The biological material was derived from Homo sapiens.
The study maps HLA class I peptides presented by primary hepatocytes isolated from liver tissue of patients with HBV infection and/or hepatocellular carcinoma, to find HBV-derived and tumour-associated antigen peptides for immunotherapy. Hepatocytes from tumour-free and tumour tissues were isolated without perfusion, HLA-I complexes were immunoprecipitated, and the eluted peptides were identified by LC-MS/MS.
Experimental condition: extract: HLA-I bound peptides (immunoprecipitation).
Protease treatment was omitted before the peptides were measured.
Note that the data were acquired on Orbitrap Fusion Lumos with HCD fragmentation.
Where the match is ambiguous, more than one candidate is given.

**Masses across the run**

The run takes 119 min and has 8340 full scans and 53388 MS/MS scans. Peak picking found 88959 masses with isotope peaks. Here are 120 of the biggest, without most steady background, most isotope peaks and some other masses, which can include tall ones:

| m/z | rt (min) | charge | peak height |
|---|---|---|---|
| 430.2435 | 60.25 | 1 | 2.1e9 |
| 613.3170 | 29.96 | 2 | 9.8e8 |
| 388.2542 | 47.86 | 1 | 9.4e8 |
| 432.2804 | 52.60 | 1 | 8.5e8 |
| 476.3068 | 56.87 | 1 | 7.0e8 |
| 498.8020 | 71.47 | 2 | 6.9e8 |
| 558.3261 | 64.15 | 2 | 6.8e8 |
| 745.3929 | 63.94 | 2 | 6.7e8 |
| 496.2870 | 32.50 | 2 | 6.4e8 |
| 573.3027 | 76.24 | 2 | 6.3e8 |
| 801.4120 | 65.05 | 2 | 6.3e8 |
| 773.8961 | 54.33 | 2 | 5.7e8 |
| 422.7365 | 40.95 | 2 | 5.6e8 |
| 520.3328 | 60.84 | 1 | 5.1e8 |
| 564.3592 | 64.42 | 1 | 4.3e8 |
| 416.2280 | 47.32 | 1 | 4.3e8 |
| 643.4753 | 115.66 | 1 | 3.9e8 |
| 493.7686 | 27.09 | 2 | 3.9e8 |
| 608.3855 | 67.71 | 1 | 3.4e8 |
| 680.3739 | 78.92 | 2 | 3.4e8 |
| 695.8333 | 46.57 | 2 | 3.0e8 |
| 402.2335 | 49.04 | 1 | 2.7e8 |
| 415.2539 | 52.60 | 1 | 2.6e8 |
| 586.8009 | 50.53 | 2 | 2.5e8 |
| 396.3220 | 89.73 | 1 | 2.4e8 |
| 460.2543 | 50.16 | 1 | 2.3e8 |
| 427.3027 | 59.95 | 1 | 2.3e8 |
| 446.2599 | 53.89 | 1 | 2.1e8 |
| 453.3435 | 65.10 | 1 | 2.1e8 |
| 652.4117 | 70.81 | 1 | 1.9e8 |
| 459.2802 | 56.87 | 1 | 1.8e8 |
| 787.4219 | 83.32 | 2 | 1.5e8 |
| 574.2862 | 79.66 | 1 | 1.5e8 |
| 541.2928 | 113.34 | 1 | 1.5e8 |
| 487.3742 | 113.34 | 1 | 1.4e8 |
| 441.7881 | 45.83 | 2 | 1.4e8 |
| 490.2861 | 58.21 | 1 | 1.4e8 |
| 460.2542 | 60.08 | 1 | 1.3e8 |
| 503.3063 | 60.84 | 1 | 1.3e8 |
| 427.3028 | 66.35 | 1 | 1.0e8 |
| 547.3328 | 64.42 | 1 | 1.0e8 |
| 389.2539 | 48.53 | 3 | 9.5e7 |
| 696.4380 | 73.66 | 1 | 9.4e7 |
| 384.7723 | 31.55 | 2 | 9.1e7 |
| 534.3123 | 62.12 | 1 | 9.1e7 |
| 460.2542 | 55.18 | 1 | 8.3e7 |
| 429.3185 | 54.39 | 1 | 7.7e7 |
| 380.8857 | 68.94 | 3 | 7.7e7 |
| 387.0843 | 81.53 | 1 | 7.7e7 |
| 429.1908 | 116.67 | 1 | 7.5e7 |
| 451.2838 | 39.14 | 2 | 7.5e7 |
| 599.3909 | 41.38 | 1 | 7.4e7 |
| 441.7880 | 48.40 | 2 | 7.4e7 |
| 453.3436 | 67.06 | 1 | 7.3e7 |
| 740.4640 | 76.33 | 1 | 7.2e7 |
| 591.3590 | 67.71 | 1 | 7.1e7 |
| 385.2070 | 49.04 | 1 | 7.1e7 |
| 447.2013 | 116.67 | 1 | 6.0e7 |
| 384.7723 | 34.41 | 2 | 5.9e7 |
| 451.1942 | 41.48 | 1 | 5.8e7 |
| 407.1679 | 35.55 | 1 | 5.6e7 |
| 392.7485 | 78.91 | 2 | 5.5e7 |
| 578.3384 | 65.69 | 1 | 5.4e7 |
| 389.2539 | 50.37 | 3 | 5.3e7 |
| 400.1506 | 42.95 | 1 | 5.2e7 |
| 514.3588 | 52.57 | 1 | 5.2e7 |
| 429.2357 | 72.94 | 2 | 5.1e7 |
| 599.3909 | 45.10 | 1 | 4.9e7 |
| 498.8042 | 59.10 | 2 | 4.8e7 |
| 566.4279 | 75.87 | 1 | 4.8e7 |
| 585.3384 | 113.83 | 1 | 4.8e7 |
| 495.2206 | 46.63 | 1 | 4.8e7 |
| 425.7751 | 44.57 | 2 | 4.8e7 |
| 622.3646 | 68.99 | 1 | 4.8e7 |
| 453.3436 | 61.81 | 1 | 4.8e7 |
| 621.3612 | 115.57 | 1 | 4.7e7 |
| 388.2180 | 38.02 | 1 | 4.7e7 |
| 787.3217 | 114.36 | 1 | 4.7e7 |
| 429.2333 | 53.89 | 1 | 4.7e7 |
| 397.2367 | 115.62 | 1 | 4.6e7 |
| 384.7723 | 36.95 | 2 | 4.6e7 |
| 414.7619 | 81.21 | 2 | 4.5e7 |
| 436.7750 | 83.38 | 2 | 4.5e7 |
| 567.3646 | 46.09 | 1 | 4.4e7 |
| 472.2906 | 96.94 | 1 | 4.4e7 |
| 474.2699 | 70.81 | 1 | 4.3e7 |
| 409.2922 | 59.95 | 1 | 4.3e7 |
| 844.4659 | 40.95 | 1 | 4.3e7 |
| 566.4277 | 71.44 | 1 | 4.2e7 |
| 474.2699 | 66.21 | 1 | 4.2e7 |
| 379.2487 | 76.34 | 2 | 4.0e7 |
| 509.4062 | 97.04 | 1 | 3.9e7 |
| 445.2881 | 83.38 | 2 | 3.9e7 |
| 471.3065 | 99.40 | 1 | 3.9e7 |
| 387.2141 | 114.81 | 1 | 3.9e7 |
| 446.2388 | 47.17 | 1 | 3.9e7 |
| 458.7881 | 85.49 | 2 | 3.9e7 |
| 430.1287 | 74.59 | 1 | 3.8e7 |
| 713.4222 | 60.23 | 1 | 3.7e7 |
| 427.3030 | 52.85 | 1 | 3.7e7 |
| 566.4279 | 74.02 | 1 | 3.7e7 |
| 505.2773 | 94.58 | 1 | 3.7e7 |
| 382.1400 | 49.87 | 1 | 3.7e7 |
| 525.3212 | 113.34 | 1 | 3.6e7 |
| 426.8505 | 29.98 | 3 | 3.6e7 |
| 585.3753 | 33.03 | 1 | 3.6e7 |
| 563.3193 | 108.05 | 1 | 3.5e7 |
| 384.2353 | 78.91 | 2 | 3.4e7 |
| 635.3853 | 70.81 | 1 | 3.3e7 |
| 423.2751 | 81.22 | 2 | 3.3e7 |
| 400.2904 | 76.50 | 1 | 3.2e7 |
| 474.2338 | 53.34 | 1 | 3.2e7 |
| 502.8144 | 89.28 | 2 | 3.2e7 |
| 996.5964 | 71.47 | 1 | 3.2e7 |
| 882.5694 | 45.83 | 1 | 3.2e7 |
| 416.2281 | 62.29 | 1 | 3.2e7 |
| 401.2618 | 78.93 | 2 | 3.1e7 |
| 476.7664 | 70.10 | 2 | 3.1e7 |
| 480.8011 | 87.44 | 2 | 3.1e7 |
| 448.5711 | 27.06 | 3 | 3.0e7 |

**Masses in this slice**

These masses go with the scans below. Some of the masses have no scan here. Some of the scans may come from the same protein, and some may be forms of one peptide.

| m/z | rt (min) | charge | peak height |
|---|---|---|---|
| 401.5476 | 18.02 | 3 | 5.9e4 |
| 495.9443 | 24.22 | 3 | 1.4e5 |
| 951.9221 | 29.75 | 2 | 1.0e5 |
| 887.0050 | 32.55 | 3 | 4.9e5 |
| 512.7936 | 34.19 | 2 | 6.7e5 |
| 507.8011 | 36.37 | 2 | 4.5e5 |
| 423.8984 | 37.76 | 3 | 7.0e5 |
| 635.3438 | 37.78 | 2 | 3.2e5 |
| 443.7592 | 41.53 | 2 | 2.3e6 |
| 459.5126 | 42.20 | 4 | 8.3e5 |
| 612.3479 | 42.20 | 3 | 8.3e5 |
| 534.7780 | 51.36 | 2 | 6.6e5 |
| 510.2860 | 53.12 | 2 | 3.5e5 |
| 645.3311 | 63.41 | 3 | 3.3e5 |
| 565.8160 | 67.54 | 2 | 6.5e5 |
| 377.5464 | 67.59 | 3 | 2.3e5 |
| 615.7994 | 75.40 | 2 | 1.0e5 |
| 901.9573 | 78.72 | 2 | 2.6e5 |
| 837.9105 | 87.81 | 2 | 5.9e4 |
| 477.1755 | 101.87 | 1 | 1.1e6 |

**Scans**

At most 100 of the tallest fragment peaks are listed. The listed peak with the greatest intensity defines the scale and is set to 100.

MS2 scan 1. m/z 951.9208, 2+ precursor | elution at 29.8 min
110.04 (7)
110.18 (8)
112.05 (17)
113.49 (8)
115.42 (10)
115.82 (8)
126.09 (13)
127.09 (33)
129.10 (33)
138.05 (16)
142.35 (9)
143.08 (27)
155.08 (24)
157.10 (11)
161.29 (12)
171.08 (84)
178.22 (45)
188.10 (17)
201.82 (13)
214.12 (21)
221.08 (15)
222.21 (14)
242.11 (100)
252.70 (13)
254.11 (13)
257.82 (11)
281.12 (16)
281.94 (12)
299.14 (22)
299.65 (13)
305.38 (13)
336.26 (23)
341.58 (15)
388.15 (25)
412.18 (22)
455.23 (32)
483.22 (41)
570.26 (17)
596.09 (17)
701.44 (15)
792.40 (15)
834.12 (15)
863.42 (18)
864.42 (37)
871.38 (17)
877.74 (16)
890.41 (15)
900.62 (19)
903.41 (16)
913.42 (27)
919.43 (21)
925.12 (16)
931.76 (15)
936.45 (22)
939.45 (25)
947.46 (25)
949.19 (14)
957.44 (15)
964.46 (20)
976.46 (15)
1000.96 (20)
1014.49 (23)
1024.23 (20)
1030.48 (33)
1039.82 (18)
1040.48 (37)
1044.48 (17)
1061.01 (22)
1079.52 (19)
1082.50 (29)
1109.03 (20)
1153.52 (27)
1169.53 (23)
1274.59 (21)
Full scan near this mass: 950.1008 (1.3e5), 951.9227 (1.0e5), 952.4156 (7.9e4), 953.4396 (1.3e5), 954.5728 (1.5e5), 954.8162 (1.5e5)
What it could be: unknown

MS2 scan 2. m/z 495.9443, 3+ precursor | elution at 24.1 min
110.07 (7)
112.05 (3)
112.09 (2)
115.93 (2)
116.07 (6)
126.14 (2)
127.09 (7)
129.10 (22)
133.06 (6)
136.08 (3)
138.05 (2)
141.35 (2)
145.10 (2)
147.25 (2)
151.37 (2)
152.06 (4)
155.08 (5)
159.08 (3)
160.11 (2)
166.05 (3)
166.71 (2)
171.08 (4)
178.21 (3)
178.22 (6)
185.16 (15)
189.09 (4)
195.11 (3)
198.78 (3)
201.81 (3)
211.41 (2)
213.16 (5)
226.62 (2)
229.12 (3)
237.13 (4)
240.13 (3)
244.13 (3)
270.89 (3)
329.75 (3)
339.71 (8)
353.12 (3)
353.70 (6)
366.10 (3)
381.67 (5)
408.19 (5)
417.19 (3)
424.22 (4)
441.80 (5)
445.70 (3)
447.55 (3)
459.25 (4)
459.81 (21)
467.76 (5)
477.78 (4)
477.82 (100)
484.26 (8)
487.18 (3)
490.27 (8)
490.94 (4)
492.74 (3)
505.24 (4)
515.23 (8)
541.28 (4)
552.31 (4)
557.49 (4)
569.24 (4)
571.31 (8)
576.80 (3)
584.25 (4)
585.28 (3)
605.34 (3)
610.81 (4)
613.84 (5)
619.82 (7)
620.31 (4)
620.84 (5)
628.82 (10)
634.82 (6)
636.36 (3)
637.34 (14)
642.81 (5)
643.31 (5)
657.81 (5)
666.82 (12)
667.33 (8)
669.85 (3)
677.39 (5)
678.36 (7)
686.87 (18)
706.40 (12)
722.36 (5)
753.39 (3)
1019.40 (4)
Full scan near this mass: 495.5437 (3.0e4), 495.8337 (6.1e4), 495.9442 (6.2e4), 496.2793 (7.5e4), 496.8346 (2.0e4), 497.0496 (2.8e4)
What it could be: {"IVAREHIDKYKN": 0.99}
Peak assignments:
| m/z | ion |
|---|---|
| 110.07 | H immonium |
| 112.09 | R-NH3 immonium |
| 133.06 | y1 |
| 136.08 | Y immonium |
| 185.16 | a2 |
| 213.16 | b2 |
| 244.13 | y2-NH3 |
| 353.70 | b6++ |
| 424.22 | y3 |
| 459.25 | y7++ |
| 467.76 | b8++ |
| 490.27 | parent-NH3+++ |
| 552.31 | y4 |
| 628.82 | y10-NH3++ |
| 637.34 | y10++ |
| 677.39 | b11++ |
| 678.36 | y11-NH3++ |
| 686.87 | y11++ |
| 706.40 | b6 |

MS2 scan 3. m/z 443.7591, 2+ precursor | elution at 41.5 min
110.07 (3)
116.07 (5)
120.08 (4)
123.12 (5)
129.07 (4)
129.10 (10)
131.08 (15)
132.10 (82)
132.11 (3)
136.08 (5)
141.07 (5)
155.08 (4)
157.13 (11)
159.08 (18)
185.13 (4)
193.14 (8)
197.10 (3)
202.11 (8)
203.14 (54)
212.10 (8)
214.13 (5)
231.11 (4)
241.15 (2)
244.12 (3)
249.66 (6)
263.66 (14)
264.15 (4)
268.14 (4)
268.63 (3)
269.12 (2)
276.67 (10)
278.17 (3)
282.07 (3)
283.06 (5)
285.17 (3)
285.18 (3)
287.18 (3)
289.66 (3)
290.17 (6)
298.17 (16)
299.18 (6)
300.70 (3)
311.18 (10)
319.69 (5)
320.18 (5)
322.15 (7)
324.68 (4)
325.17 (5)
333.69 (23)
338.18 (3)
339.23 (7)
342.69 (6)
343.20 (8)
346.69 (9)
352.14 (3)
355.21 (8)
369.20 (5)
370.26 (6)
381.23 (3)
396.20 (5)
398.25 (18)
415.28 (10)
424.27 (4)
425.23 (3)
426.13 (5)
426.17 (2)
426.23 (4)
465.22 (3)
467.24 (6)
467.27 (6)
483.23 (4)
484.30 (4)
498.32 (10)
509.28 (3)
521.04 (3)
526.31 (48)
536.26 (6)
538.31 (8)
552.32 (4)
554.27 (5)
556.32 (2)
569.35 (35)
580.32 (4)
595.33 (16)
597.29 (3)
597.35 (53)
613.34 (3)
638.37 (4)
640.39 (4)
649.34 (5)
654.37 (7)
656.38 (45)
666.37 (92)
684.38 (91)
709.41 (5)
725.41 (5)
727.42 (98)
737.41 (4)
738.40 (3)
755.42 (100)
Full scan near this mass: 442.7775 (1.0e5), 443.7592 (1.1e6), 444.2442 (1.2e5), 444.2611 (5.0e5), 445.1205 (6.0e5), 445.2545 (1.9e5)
What it could be: {"GRALQASAL": 0.99}
Peak assignments:
| m/z | ion |
|---|---|
| 131.08 | int. AS-CO |
| 132.10 | y1 |
| 141.07 | int. AS-H2O |
| 159.08 | int. AS |
| 185.13 | y2-H2O |
| 197.10 | b2-NH3 |
| 203.14 | y2 |
| 214.13 | b2 |
| 263.66 | b5++ |
| 268.14 | b3-NH3 |
| 285.17 | b3 |
| 290.17 | y3 |
| 299.18 | b6++ |
| 333.69 | b7-H2O++ |
| 342.69 | b7++ |
| 343.20 | y4-H2O |
| 369.20 | b8-H2O++ |
| 370.26 | a4 |
| 381.23 | b4-NH3 |
| 398.25 | b4 |
| 498.32 | a5 |
| 509.28 | b5-NH3 |
| 526.31 | b5 |
| 569.35 | a6 |
| 580.32 | b6-NH3 |
| 597.35 | b6 |
| 656.38 | a7 |
| 666.37 | b7-H2O |
| 684.38 | b7 |
| 727.42 | a8 |
| 737.41 | b8-H2O |
| 755.42 | b8 |

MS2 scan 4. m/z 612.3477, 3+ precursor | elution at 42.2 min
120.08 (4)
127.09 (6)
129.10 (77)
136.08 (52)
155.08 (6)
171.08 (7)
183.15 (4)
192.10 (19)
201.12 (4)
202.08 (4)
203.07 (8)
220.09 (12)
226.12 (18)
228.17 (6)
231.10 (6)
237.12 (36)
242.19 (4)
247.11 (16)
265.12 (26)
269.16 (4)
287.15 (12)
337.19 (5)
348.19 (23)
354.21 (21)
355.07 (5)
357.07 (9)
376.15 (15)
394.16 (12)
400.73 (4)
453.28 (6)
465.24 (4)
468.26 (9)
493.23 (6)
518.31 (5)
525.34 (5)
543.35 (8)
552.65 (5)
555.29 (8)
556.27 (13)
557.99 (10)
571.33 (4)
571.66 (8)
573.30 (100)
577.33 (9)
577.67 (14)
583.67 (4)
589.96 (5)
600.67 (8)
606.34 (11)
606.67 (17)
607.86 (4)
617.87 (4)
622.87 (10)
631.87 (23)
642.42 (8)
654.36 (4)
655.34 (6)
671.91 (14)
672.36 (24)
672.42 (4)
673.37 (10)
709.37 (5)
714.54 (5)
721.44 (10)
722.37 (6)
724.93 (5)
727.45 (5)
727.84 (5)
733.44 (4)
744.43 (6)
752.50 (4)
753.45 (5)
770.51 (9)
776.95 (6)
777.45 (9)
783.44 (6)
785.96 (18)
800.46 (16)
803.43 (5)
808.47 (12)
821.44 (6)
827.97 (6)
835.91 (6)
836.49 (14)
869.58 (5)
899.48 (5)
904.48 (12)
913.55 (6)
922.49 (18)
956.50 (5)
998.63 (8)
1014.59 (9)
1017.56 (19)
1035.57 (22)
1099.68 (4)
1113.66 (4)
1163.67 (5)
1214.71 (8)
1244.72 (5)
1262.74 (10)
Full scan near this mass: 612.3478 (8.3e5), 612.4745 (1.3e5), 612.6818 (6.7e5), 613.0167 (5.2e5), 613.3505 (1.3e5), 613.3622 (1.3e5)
What it could be: {"YTEVKTVTIKVPQKNS": 0.99}
Peak assignments:
| m/z | ion |
|---|---|
| 136.08 | Y immonium |
| 201.12 | int. TV |
| 202.08 | y2-H2O |
| 203.07 | y2-NH3 |
| 220.09 | y2 |
| 226.12 | int. PQ |
| 228.17 | int. VK |
| 231.10 | int. TE |
| 237.12 | a2 |
| 242.19 | int. IK |
| 247.11 | b2-H2O |
| 265.12 | b2 |
| 287.15 | y5++ |
| 348.19 | y3 |
| 354.21 | int. PQK |
| 376.15 | b3-H2O |
| 394.16 | b3 |
| 400.73 | y7++ |
| 453.28 | int. KVPQ |
| 465.24 | a4 |
| 468.26 | int. PQKN |
| 493.23 | b4 |
| 555.29 | y5-H2O |
| 556.27 | y5-NH3 |
| 557.99 | y15+++ |
| 573.30 | y5 |
| 606.34 | parent-H2O+++ |
| 606.67 | parent-NH3+++ |
| 607.86 | y11++ |
| 622.87 | b11-H2O++ |
| 631.87 | b11++ |
| 654.36 | y6-H2O |
| 655.34 | y6-NH3 |
| 671.91 | y12++ |
| 721.44 | y13++ |
| 722.37 | b6 |
| 744.43 | b13++ |
| 776.95 | y14-H2O++ |
| 777.45 | y14-NH3++ |
| 783.44 | y7-NH3 |
| 785.96 | y14++ |
| 800.46 | y7 |
| 803.43 | b7-H2O |
| 808.47 | b14++ |
| 821.44 | b7 |
| 827.97 | y15-NH3++ |
| 836.49 | y15++ |
| 904.48 | b8-H2O |
| 913.55 | y8 |
| 922.49 | b8 |
| 1014.59 | y9 |
| 1017.56 | b9-H2O |
| 1035.57 | b9 |
| 1113.66 | y10 |
| 1163.67 | b10 |
| 1214.71 | y11 |
| 1244.72 | b11-H2O |
| 1262.74 | b11 |

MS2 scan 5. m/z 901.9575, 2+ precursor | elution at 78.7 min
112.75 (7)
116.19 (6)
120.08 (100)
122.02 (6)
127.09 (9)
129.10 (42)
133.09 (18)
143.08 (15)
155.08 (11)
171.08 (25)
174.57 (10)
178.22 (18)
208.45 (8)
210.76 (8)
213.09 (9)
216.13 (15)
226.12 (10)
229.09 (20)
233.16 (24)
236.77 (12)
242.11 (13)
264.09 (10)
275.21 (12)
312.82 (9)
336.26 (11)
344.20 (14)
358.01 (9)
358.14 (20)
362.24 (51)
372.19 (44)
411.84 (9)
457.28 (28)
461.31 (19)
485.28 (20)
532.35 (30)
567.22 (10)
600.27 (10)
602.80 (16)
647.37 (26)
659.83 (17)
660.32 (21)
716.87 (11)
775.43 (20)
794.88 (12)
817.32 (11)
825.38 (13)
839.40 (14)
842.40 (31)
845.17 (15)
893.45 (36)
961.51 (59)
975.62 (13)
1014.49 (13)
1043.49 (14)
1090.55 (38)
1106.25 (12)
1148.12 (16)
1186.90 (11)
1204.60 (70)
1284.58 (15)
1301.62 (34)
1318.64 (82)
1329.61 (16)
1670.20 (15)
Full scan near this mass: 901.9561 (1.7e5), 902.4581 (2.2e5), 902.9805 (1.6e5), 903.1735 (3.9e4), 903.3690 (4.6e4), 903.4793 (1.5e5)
What it could be: {"(-17.03)-QLFINNEWQDAVSKK": 0.99}
Peak assignments:
| m/z | ion |
|---|---|
| 120.08 | F immonium |
| 129.10 | y1-H2O |
| 216.13 | int. SK |
| 229.09 | int. NN |
| 275.21 | y2 |
| 344.20 | a3 |
| 358.14 | int. NNE |
| 362.24 | y3 |
| 372.19 | b3 |
| 457.28 | a4 |
| 461.31 | y4 |
| 485.28 | b4 |
| 532.35 | y5 |
| 602.80 | y10++ |
| 647.37 | y6 |
| 659.83 | y11++ |
| 660.32 | y11++ 13C |
| 775.43 | y7 |
| 825.38 | b7-NH3 |
| 842.40 | b7 |
| 893.45 | parent-NH3++ |
| 961.51 | y8 |
| 1090.55 | y9 |
| 1204.60 | y10 |
| 1301.62 | y11-NH3 |
| 1318.64 | y11 |

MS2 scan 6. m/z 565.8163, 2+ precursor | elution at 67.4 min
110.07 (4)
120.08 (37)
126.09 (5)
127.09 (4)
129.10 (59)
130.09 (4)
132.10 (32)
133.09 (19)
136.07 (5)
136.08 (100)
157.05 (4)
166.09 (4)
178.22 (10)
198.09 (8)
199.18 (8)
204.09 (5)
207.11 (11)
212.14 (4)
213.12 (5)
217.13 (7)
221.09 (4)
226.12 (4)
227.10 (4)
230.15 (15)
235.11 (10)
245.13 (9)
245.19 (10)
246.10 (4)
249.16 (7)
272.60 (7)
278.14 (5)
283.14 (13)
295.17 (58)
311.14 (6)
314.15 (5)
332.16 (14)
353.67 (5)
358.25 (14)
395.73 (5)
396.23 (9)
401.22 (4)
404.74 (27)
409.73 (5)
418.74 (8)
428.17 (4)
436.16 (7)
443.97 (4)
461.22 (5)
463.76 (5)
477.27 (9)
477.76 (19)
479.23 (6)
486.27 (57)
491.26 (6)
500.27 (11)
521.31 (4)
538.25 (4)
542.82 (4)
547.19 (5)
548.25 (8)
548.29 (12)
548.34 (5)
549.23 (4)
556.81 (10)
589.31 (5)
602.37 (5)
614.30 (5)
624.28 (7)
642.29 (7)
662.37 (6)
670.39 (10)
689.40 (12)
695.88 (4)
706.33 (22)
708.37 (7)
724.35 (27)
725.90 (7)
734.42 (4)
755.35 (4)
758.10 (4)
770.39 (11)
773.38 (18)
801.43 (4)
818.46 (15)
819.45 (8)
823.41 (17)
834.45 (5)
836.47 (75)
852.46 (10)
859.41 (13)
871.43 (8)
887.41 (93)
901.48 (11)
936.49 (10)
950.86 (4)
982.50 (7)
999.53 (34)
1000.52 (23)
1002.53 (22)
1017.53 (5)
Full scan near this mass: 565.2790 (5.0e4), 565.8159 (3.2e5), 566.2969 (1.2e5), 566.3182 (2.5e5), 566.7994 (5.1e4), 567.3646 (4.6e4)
What it could be: {"KTKPFSFYL": 0.99}
Peak assignments:
| m/z | ion |
|---|---|
| 120.08 | F immonium |
| 132.10 | y1 |
| 136.08 | Y immonium |
| 212.14 | b2-H2O |
| 213.12 | b2-NH3 |
| 230.15 | b2 |
| 295.17 | y2 |
| 314.15 | int. PFS-H2O |
| 332.16 | int. PFS |
| 358.25 | b3 |
| 409.73 | b7-H2O++ |
| 418.74 | b7++ |
| 479.23 | int. PFSF |
| 491.26 | b8-H2O++ |
| 500.27 | b8++ |
| 556.81 | parent-H2O++ |
| 602.37 | b5 |
| 642.29 | int. PFSFY |
| 689.40 | b6 |
| 773.38 | y6 |
| 818.46 | b7-H2O |
| 819.45 | b7-NH3 |
| 836.47 | b7 |
| 901.48 | y7 |
| 982.50 | b8-NH3 |
| 999.53 | b8 |
| 1002.53 | y8 |

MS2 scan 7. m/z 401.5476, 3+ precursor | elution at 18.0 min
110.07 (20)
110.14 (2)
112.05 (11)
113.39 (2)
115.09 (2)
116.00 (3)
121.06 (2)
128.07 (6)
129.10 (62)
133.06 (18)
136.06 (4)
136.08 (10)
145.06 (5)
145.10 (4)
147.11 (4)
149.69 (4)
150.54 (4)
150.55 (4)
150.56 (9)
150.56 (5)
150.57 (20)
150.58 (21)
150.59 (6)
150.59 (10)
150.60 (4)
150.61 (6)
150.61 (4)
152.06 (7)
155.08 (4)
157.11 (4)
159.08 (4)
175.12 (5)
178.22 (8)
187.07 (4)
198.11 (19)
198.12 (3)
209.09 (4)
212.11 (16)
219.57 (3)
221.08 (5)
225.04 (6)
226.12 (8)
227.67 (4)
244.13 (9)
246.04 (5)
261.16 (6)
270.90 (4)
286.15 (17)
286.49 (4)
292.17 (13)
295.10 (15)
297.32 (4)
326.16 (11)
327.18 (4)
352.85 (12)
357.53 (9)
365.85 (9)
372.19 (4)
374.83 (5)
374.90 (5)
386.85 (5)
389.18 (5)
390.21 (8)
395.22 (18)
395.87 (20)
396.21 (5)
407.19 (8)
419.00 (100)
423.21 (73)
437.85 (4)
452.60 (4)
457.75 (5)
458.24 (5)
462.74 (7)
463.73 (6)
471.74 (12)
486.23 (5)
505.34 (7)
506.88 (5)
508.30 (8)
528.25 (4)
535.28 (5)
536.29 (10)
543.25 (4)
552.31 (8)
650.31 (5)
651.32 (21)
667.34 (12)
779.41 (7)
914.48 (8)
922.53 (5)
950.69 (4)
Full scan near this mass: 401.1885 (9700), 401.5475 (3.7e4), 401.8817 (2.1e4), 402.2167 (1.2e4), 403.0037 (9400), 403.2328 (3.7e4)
Relative to scan 2, the neutral mass is about 283.19 Da lighter. Shared peaks include that scan's y1 and y4. Moved by the same mass, divided by the ion's charge: scan 2's b6 to 423.21 (b3 here), b6++ to 212.11 (b3++ here), b8++ to 326.16 (b5++ here).
What it could be: {"REHIDKYKN": 0.99}
Peak assignments:
| m/z | ion |
|---|---|
| 110.07 | H immonium |
| 133.06 | y1 |
| 136.08 | Y immonium |
| 212.11 | b3++ |
| 244.13 | y2-NH3 |
| 261.16 | y2 |
| 286.15 | b2 |
| 326.16 | b5++ |
| 395.22 | a3 |
| 395.87 | parent-NH3+++ |
| 407.19 | y3-NH3 |
| 423.21 | b3 |
| 462.74 | b7-H2O++ |
| 471.74 | b7++ |
| 508.30 | a4 |
| 535.28 | y4-NH3 |
| 536.29 | b4 |
| 552.31 | y4 |
| 650.31 | y5-NH3 |
| 651.32 | b5 |
| 667.34 | y5 |
| 779.41 | b6 |

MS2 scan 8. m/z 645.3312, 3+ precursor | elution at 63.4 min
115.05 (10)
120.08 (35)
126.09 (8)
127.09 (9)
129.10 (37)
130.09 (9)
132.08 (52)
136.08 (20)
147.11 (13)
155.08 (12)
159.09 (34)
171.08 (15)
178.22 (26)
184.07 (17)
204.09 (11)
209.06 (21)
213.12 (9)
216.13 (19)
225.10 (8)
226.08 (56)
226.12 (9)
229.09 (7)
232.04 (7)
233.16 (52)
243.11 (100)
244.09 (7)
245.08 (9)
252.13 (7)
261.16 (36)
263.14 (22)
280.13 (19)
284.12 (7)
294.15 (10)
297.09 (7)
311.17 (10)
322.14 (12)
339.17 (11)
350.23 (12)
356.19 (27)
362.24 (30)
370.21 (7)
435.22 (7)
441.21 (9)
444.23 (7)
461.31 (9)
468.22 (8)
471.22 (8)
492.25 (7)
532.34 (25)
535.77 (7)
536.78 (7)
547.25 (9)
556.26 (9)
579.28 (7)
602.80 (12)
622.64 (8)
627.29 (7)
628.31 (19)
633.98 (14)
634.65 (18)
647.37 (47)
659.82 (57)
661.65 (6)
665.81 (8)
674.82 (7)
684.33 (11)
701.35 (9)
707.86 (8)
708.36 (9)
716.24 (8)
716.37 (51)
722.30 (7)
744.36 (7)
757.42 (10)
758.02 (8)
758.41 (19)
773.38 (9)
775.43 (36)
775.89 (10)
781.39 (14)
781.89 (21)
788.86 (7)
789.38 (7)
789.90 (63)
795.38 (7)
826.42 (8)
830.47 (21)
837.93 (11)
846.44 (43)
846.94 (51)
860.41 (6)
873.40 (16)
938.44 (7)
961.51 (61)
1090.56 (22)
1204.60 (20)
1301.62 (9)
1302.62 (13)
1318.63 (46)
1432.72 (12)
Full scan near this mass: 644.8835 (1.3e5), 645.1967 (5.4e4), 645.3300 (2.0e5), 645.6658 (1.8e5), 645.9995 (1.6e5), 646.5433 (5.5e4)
Relative to scan 5, this peptide measures about 131.07 Da heavier. Recurring here: that scan's y6, y7, y8, y9, y10, y10++, y11 and y11++.
What it could be: {"NQLFINNEWQDAVSKK": 0.99}
Peak assignments:
| m/z | ion |
|---|---|
| 120.08 | F immonium |
| 129.10 | y1-H2O |
| 130.09 | y1-NH3 |
| 147.11 | y1 |
| 159.09 | W immonium |
| 216.13 | int. SK |
| 225.10 | b2-H2O |
| 226.08 | b2-NH3 |
| 229.09 | int. NN |
| 233.16 | int. LF-CO |
| 243.11 | b2 |
| 244.09 | int. NE |
| 261.16 | int. LF |
| 339.17 | b3-NH3 |
| 356.19 | b3 |
| 362.24 | y3 |
| 461.31 | y4 |
| 471.22 | int. INNE |
| 532.34 | y5 |
| 602.80 | y10++ |
| 647.37 | y6 |
| 659.82 | y11++ |
| 716.37 | y12++ |
| 757.42 | y7-H2O |
| 758.41 | y7-NH3 |
| 775.43 | y7 |
| 781.39 | y13-NH3++ |
| 781.89 | y13-NH3++ 13C |
| 789.90 | y13++ |
| 826.42 | b7-H2O |
| 837.93 | y14-NH3++ |
| 846.44 | y14++ |
| 846.94 | y14++ 13C |
| 961.51 | y8 |
| 1090.56 | y9 |
| 1204.60 | y10 |
| 1301.62 | y11-NH3 |
| 1302.62 | y11-NH3 13C |
| 1318.63 | y11 |

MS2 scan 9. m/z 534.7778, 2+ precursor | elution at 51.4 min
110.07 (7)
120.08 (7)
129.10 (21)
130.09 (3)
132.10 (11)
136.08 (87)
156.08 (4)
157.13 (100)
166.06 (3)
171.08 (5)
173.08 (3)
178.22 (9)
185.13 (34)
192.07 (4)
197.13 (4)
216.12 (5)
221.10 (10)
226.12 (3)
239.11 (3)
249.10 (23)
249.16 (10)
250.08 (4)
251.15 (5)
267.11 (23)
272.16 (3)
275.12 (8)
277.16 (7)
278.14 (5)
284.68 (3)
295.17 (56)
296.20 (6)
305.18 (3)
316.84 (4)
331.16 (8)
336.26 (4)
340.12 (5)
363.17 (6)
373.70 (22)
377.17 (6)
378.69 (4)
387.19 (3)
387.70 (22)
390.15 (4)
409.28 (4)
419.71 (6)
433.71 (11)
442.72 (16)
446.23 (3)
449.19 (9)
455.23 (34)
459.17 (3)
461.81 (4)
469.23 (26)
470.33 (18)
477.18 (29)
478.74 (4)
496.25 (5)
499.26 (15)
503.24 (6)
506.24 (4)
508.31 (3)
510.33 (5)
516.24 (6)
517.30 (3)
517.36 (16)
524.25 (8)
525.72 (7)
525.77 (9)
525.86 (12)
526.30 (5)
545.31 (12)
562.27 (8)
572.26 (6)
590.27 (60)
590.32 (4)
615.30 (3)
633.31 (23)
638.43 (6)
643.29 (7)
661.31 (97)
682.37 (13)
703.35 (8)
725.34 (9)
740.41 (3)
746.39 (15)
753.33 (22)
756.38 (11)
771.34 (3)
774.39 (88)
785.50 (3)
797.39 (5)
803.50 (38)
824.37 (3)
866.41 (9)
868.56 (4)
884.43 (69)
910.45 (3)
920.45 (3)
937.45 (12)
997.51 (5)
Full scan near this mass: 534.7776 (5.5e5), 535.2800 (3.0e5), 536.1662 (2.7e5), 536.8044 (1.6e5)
What it could be: {"ALSDHHIYL": 0.99}
Peak assignments:
| m/z | ion |
|---|---|
| 110.07 | H immonium |
| 132.10 | y1 |
| 136.08 | Y immonium |
| 157.13 | a2 |
| 185.13 | b2 |
| 251.15 | int. HI |
| 272.16 | b3 |
| 275.12 | int. HH |
| 277.16 | y2-H2O |
| 295.17 | y2 |
| 331.16 | b6++ |
| 340.12 | int. SDH |
| 378.69 | b7-H2O++ |
| 387.19 | b4 |
| 387.70 | b7++ |
| 390.15 | int. DHH |
| 433.71 | y7-H2O++ |
| 442.72 | y7++ |
| 469.23 | b8++ |
| 477.18 | int. SDHH |
| 496.25 | a5 |
| 499.26 | y8++ |
| 503.24 | int. DHHI |
| 506.24 | b5-H2O |
| 524.25 | b5 |
| 525.77 | parent-H2O++ |
| 545.31 | y4 |
| 633.31 | a6 |
| 643.29 | b6-H2O |
| 661.31 | b6 |
| 682.37 | y5 |
| 746.39 | a7 |
| 756.38 | b7-H2O |
| 774.39 | b7 |
| 797.39 | y6 |
| 866.41 | y7-H2O |
| 884.43 | y7 |
| 937.45 | b8 |
| 997.51 | y8 |

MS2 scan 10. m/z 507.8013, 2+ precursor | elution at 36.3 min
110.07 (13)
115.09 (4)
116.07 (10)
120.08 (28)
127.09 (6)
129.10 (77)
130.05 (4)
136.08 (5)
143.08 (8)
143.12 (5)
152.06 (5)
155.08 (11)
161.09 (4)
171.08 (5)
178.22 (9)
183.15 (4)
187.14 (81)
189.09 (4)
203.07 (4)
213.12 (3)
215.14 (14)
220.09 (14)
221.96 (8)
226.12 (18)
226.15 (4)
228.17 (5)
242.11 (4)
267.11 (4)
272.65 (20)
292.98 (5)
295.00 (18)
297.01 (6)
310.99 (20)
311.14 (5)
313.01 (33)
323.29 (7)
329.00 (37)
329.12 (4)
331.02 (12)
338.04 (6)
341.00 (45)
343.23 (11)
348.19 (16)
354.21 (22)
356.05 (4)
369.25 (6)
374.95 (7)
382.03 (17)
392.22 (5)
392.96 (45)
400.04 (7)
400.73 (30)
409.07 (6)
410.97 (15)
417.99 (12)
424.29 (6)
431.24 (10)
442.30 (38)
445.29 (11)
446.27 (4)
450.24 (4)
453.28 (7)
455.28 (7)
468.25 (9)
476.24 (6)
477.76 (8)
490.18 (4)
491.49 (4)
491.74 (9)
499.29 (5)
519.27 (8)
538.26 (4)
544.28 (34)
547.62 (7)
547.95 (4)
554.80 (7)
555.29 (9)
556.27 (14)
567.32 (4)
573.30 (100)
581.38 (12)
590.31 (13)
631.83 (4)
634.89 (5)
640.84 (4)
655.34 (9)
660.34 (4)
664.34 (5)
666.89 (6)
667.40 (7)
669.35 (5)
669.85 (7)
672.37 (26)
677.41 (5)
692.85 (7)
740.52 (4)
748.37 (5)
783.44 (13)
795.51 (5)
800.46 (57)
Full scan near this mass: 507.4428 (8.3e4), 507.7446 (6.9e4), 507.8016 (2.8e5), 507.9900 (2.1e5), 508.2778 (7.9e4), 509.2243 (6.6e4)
Against scan 4, this peptide measures about 820.43 Da lighter. Recurring here: that scan's y2, y3, y5, y7 and y7++. Shifted by that mass: scan 4's b9 to 215.14 (b2 here), b10 to 343.23 (b3 here), b11 to 442.30 (b4 here).
What it could be: {"TIKVPQKNS": 0.99}
Peak assignments:
| m/z | ion |
|---|---|
| 187.14 | a2 |
| 203.07 | y2-NH3 |
| 215.14 | b2 |
| 220.09 | y2 |
| 343.23 | b3 |
| 348.19 | y3 |
| 354.21 | int. PQK |
| 392.22 | y7-NH3++ |
| 400.73 | y7++ |
| 424.29 | b4-H2O |
| 442.30 | b4 |
| 446.27 | b8-H2O++ |
| 453.28 | int. KVPQ |
| 455.28 | b8++ |
| 468.25 | int. PQKN |
| 476.24 | y4 |
| 499.29 | parent-NH3++ |
| 555.29 | y5-H2O |
| 556.27 | y5-NH3 |
| 573.30 | y5 |
| 655.34 | y6-NH3 |
| 672.37 | y6 |
| 783.44 | y7-NH3 |
| 795.51 | b7 |
| 800.46 | y7 |

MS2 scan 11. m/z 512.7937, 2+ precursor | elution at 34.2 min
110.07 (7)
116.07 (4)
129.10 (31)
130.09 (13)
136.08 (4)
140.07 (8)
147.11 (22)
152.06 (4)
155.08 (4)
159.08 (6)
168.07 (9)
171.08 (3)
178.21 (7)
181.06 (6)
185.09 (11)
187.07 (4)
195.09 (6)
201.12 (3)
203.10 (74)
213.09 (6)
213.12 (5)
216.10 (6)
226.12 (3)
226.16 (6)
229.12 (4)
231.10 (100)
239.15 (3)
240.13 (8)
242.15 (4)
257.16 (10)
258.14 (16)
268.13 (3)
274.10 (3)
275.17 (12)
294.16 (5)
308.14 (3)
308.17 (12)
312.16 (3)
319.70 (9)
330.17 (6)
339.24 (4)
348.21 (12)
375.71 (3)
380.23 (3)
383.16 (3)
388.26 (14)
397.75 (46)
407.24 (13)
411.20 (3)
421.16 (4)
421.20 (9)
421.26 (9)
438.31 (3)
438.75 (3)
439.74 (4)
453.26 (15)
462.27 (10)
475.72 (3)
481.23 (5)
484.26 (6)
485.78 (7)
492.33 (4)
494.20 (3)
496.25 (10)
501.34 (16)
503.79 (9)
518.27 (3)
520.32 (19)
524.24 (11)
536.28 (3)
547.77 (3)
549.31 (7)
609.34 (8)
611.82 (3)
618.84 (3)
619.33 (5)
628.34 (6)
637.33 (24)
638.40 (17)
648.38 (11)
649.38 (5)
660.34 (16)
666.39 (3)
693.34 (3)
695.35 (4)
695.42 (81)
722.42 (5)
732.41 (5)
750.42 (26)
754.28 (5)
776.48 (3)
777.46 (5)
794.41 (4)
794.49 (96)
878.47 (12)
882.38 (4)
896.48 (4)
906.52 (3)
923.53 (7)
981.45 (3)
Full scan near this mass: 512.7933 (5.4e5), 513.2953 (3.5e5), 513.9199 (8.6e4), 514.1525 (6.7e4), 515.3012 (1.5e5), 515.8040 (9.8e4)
What it could be: {"TEVGHLIQK": 0.99}
Peak assignments:
| m/z | ion |
|---|---|
| 110.07 | H immonium |
| 129.10 | y1-H2O |
| 130.09 | y1-NH3 |
| 147.11 | y1 |
| 195.09 | int. GH |
| 201.12 | int. EV-CO |
| 203.10 | a2 |
| 213.09 | b2-H2O |
| 229.12 | int. EV |
| 231.10 | b2 |
| 242.15 | int. IQ |
| 257.16 | y2-H2O |
| 258.14 | y2-NH3 |
| 275.17 | y2 |
| 294.16 | int. VGH |
| 308.17 | int. GHL |
| 312.16 | b3-H2O |
| 319.70 | y5++ |
| 330.17 | b3 |
| 348.21 | y6++ |
| 375.71 | b7++ |
| 388.26 | y3 |
| 397.75 | y7++ |
| 407.24 | int. VGHL |
| 421.26 | int. GHLI |
| 439.74 | b8++ |
| 453.26 | y8-H2O++ |
| 462.27 | y8++ |
| 496.25 | a5 |
| 501.34 | y4 |
| 503.79 | parent-H2O++ |
| 524.24 | b5 |
| 609.34 | a6 |
| 637.33 | b6 |
| 638.40 | y5 |
| 695.42 | y6 |
| 722.42 | a7 |
| 732.41 | b7-H2O |
| 750.42 | b7 |
| 777.46 | y7-NH3 |
| 794.49 | y7 |
| 878.47 | b8 |
| 923.53 | y8 |

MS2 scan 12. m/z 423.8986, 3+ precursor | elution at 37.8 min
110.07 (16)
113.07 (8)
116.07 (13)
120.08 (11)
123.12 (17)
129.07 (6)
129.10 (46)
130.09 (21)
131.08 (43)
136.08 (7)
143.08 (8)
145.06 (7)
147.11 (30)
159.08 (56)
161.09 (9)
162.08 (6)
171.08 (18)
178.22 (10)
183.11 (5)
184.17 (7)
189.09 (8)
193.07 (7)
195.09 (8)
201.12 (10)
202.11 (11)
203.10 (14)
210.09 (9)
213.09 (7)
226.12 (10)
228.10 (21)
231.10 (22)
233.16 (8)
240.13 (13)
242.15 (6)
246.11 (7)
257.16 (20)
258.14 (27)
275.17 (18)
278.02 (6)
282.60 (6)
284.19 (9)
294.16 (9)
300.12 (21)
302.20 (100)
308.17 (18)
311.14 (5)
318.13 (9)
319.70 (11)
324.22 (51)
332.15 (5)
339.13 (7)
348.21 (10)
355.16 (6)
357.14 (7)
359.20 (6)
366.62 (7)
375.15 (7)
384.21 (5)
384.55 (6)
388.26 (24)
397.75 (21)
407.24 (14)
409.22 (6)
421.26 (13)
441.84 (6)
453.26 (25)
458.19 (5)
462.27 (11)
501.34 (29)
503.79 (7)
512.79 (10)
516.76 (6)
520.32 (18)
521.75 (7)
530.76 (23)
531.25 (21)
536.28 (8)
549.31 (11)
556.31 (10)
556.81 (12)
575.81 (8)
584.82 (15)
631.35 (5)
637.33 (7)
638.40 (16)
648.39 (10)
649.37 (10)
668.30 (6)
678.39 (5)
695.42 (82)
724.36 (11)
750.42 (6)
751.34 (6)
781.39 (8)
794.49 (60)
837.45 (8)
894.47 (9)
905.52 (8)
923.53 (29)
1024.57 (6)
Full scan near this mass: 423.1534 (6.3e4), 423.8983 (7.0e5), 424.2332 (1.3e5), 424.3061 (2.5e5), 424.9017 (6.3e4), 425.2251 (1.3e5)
Compared with scan 11, the neutral mass is about 245.10 Da heavier. Recurring here: that scan's y5, y5++, y6, y6++, y7, y7++, y8 and y8++.
What it could be: {"TGSTEVGHLIQK": 0.99}
Peak assignments:
| m/z | ion |
|---|---|
| 110.07 | H immonium |
| 129.10 | y1-H2O |
| 130.09 | y1-NH3 |
| 131.08 | a2 |
| 145.06 | int. GS |
| 147.11 | y1 |
| 159.08 | b2 |
| 161.09 | int. ST-CO |
| 171.08 | int. ST-H2O |
| 189.09 | int. ST |
| 195.09 | int. GH |
| 203.10 | int. TE-CO |
| 213.09 | int. TE-H2O |
| 228.10 | b3-H2O |
| 231.10 | int. TE |
| 242.15 | int. IQ |
| 246.11 | b3 |
| 257.16 | y2-H2O |
| 258.14 | y2-NH3 |
| 275.17 | y2 |
| 294.16 | int. VGH |
| 300.12 | int. STE-H2O |
| 308.17 | int. GHL |
| 318.13 | int. STE |
| 319.70 | y5++ |
| 348.21 | y6++ |
| 375.15 | int. GSTE |
| 388.26 | y3 |
| 397.75 | y7++ |
| 407.24 | int. VGHL |
| 421.26 | int. GHLI |
| 453.26 | y8-H2O++ |
| 458.19 | b5-H2O |
| 462.27 | y8++ |
| 501.34 | y4 |
| 503.79 | y9-H2O++ |
| 512.79 | y9++ |
| 556.31 | y10++ |
| 556.81 | y10++ 13C |
| 575.81 | y11-H2O++ |
| 584.82 | y11++ |
| 638.40 | y5 |
| 678.39 | y6-NH3 |
| 695.42 | y6 |
| 751.34 | b8-H2O |
| 794.49 | y7 |
| 905.52 | y8-H2O |
| 923.53 | y8 |
| 1024.57 | y9 |

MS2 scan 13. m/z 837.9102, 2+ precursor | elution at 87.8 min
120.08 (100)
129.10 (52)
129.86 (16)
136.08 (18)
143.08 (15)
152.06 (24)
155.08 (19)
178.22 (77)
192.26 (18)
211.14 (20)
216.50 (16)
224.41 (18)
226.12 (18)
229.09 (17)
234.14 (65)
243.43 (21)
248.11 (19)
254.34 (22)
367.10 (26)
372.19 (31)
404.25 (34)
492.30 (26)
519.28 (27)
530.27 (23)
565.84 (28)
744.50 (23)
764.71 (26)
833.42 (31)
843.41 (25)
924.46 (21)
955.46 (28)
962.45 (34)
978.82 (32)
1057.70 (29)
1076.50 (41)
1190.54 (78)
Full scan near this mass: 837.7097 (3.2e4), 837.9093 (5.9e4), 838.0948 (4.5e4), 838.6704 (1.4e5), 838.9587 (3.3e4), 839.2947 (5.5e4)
Compared with scan 5, the neutral mass is about 128.09 Da lighter. Recurring here: that scan's b3. Moved by the same mass: scan 5's y3 to 234.14 (y2 here), y5 to 404.25 (y4 here), y6 to 519.28 (y5 here), y9 to 962.45 (y8 here), y10 to 1076.50 (y9 here).
What it could be: {"(-17.03)-QLFINNEWQDAVSK": 0.99}
Peak assignments:
| m/z | ion |
|---|---|
| 120.08 | F immonium |
| 129.10 | y1-H2O |
| 234.14 | y2 |
| 372.19 | b3 |
| 404.25 | y4 |
| 519.28 | y5 |
| 962.45 | y8 |
| 1076.50 | y9 |
| 1190.54 | y10 |

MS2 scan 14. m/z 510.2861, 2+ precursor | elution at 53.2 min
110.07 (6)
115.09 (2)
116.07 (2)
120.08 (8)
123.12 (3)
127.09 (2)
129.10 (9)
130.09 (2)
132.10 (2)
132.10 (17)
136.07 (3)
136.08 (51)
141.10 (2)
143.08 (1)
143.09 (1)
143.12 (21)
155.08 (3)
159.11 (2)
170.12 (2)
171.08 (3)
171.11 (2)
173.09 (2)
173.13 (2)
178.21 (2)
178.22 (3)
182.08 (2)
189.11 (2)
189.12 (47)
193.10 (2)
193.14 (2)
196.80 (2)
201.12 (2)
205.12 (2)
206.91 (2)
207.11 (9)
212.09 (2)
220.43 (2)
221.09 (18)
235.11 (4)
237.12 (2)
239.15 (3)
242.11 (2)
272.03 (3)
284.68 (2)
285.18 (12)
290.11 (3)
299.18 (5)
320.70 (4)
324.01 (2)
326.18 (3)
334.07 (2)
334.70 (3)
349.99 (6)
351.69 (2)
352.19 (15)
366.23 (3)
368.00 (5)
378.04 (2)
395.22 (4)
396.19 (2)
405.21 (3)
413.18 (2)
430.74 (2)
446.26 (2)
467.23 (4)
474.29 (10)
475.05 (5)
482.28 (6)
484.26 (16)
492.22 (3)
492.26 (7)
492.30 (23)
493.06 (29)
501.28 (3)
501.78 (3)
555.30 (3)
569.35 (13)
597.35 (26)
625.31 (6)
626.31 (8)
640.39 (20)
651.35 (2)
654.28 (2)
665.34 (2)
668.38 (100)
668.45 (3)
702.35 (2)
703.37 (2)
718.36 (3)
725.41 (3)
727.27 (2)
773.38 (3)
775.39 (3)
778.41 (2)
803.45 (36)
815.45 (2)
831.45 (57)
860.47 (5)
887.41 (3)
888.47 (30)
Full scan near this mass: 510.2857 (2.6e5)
What it could be: {"VRNNIAYGL": 0.90}
Peak assignments:
| m/z | ion |
|---|---|
| 132.10 | y1 |
| 136.08 | Y immonium |
| 171.11 | y2-H2O |
| 189.12 | y2 |
| 193.10 | int. YG-CO |
| 207.11 | int. AY-CO |
| 221.09 | int. YG |
| 235.11 | int. AY |
| 239.15 | b2-NH3 |
| 299.18 | b5++ |
| 326.18 | b6-NH3++ |
| 334.70 | b6++ |
| 352.19 | y3 |
| 405.21 | y4-H2O |
| 467.23 | b4-NH3 |
| 484.26 | b4 |
| 501.28 | parent-H2O++ |
| 569.35 | a5 |
| 597.35 | b5 |
| 640.39 | a6 |
| 651.35 | b6-NH3 |
| 668.38 | b6 |
| 803.45 | a7 |
| 831.45 | b7 |
| 860.47 | a8 |
| 888.47 | b8 |

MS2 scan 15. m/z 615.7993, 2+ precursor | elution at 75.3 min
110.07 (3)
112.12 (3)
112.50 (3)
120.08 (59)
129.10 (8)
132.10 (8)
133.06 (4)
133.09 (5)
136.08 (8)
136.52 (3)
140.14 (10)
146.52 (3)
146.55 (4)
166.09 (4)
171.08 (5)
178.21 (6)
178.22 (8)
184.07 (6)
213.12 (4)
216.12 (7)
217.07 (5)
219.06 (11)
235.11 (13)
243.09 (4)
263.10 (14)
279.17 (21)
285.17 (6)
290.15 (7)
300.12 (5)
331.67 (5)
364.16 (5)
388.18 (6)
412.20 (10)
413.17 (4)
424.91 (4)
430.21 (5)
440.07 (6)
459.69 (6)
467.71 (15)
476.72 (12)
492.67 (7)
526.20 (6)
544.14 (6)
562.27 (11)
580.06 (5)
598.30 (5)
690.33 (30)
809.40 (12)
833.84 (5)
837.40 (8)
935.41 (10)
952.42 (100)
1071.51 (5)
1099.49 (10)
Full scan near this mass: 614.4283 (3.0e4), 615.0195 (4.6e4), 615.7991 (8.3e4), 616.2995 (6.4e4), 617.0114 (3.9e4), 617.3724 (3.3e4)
What it could be: {"QRNYQFDFL": 0.99}
Peak assignments:
| m/z | ion |
|---|---|
| 120.08 | F immonium |
| 132.10 | y1 |
| 136.08 | Y immonium |
| 235.11 | int. FD-CO |
| 263.10 | int. FD |
| 279.17 | y2 |
| 285.17 | b2 |
| 467.71 | b7-H2O++ |
| 476.72 | b7++ |
| 562.27 | b4 |
| 690.33 | b5 |
| 809.40 | a6 |
| 837.40 | b6 |
| 935.41 | b7-NH3 |
| 952.42 | b7 |
| 1099.49 | b8 |

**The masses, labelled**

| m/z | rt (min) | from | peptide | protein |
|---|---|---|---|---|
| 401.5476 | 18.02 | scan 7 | REHIDKYKN | ACADM |
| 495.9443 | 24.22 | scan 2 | IVAREHIDKYKN | ACADM |
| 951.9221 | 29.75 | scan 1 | unlabelled | - |
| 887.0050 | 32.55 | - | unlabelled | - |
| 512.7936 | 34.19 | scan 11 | TEVGHLIQK | ALDH1B1 |
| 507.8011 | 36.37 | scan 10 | TIKVPQKNS | ALDH1B1 |
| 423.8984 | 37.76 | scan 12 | TGSTEVGHLIQK | ALDH1B1 |
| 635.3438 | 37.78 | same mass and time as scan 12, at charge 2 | TGSTEVGHLIQK | ALDH1B1 |
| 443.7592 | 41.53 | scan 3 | GRALQASAL | ALDOA (or a close relative) |
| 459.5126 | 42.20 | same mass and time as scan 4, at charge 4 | YTEVKTVTIKVPQKNS | ALDH1B1 |
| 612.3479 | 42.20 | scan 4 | YTEVKTVTIKVPQKNS | ALDH1B1 |
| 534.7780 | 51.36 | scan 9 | ALSDHHIYL | ALDOA |
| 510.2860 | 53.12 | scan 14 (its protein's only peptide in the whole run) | VRNNIAYGL | TAP2 (rests on one peptide) |
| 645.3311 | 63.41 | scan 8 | NQLFINNEWQDAVSKK | ALDH1B1 |
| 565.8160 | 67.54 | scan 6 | KTKPFSFYL | AGXT |
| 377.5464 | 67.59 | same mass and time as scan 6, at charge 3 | KTKPFSFYL | AGXT |
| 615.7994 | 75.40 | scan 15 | QRNYQFDFL | SF3A1 |
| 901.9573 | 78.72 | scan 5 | (-17.03)-QLFINNEWQDAVSKK | ALDH1B1 |
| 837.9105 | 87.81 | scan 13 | (-17.03)-QLFINNEWQDAVSK | ALDH1B1 |
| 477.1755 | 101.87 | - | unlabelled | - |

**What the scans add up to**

- Scans 2 and 7: 2 peptides of Medium-chain specific acyl-CoA dehydrogenase, mitochondrial (ACADM, P11310). These scans cover residues 410-421 of its 421 residues.
- Scans 3 and 9: 2 peptides of Fructose-bisphosphate aldolase A (ALDOA, P04075). These scans cover residues 216-224 and 303-311 of its 364 residues. 1 of the peptides could also come from a close relative.
- Scans 4, 5, 8, 10, 11, 12 and 13: 7 peptides of Aldehyde dehydrogenase X, mitochondrial (ALDH1B1, P30837). These scans cover residues 37-52, 261-272 and 502-517 of its 517 residues.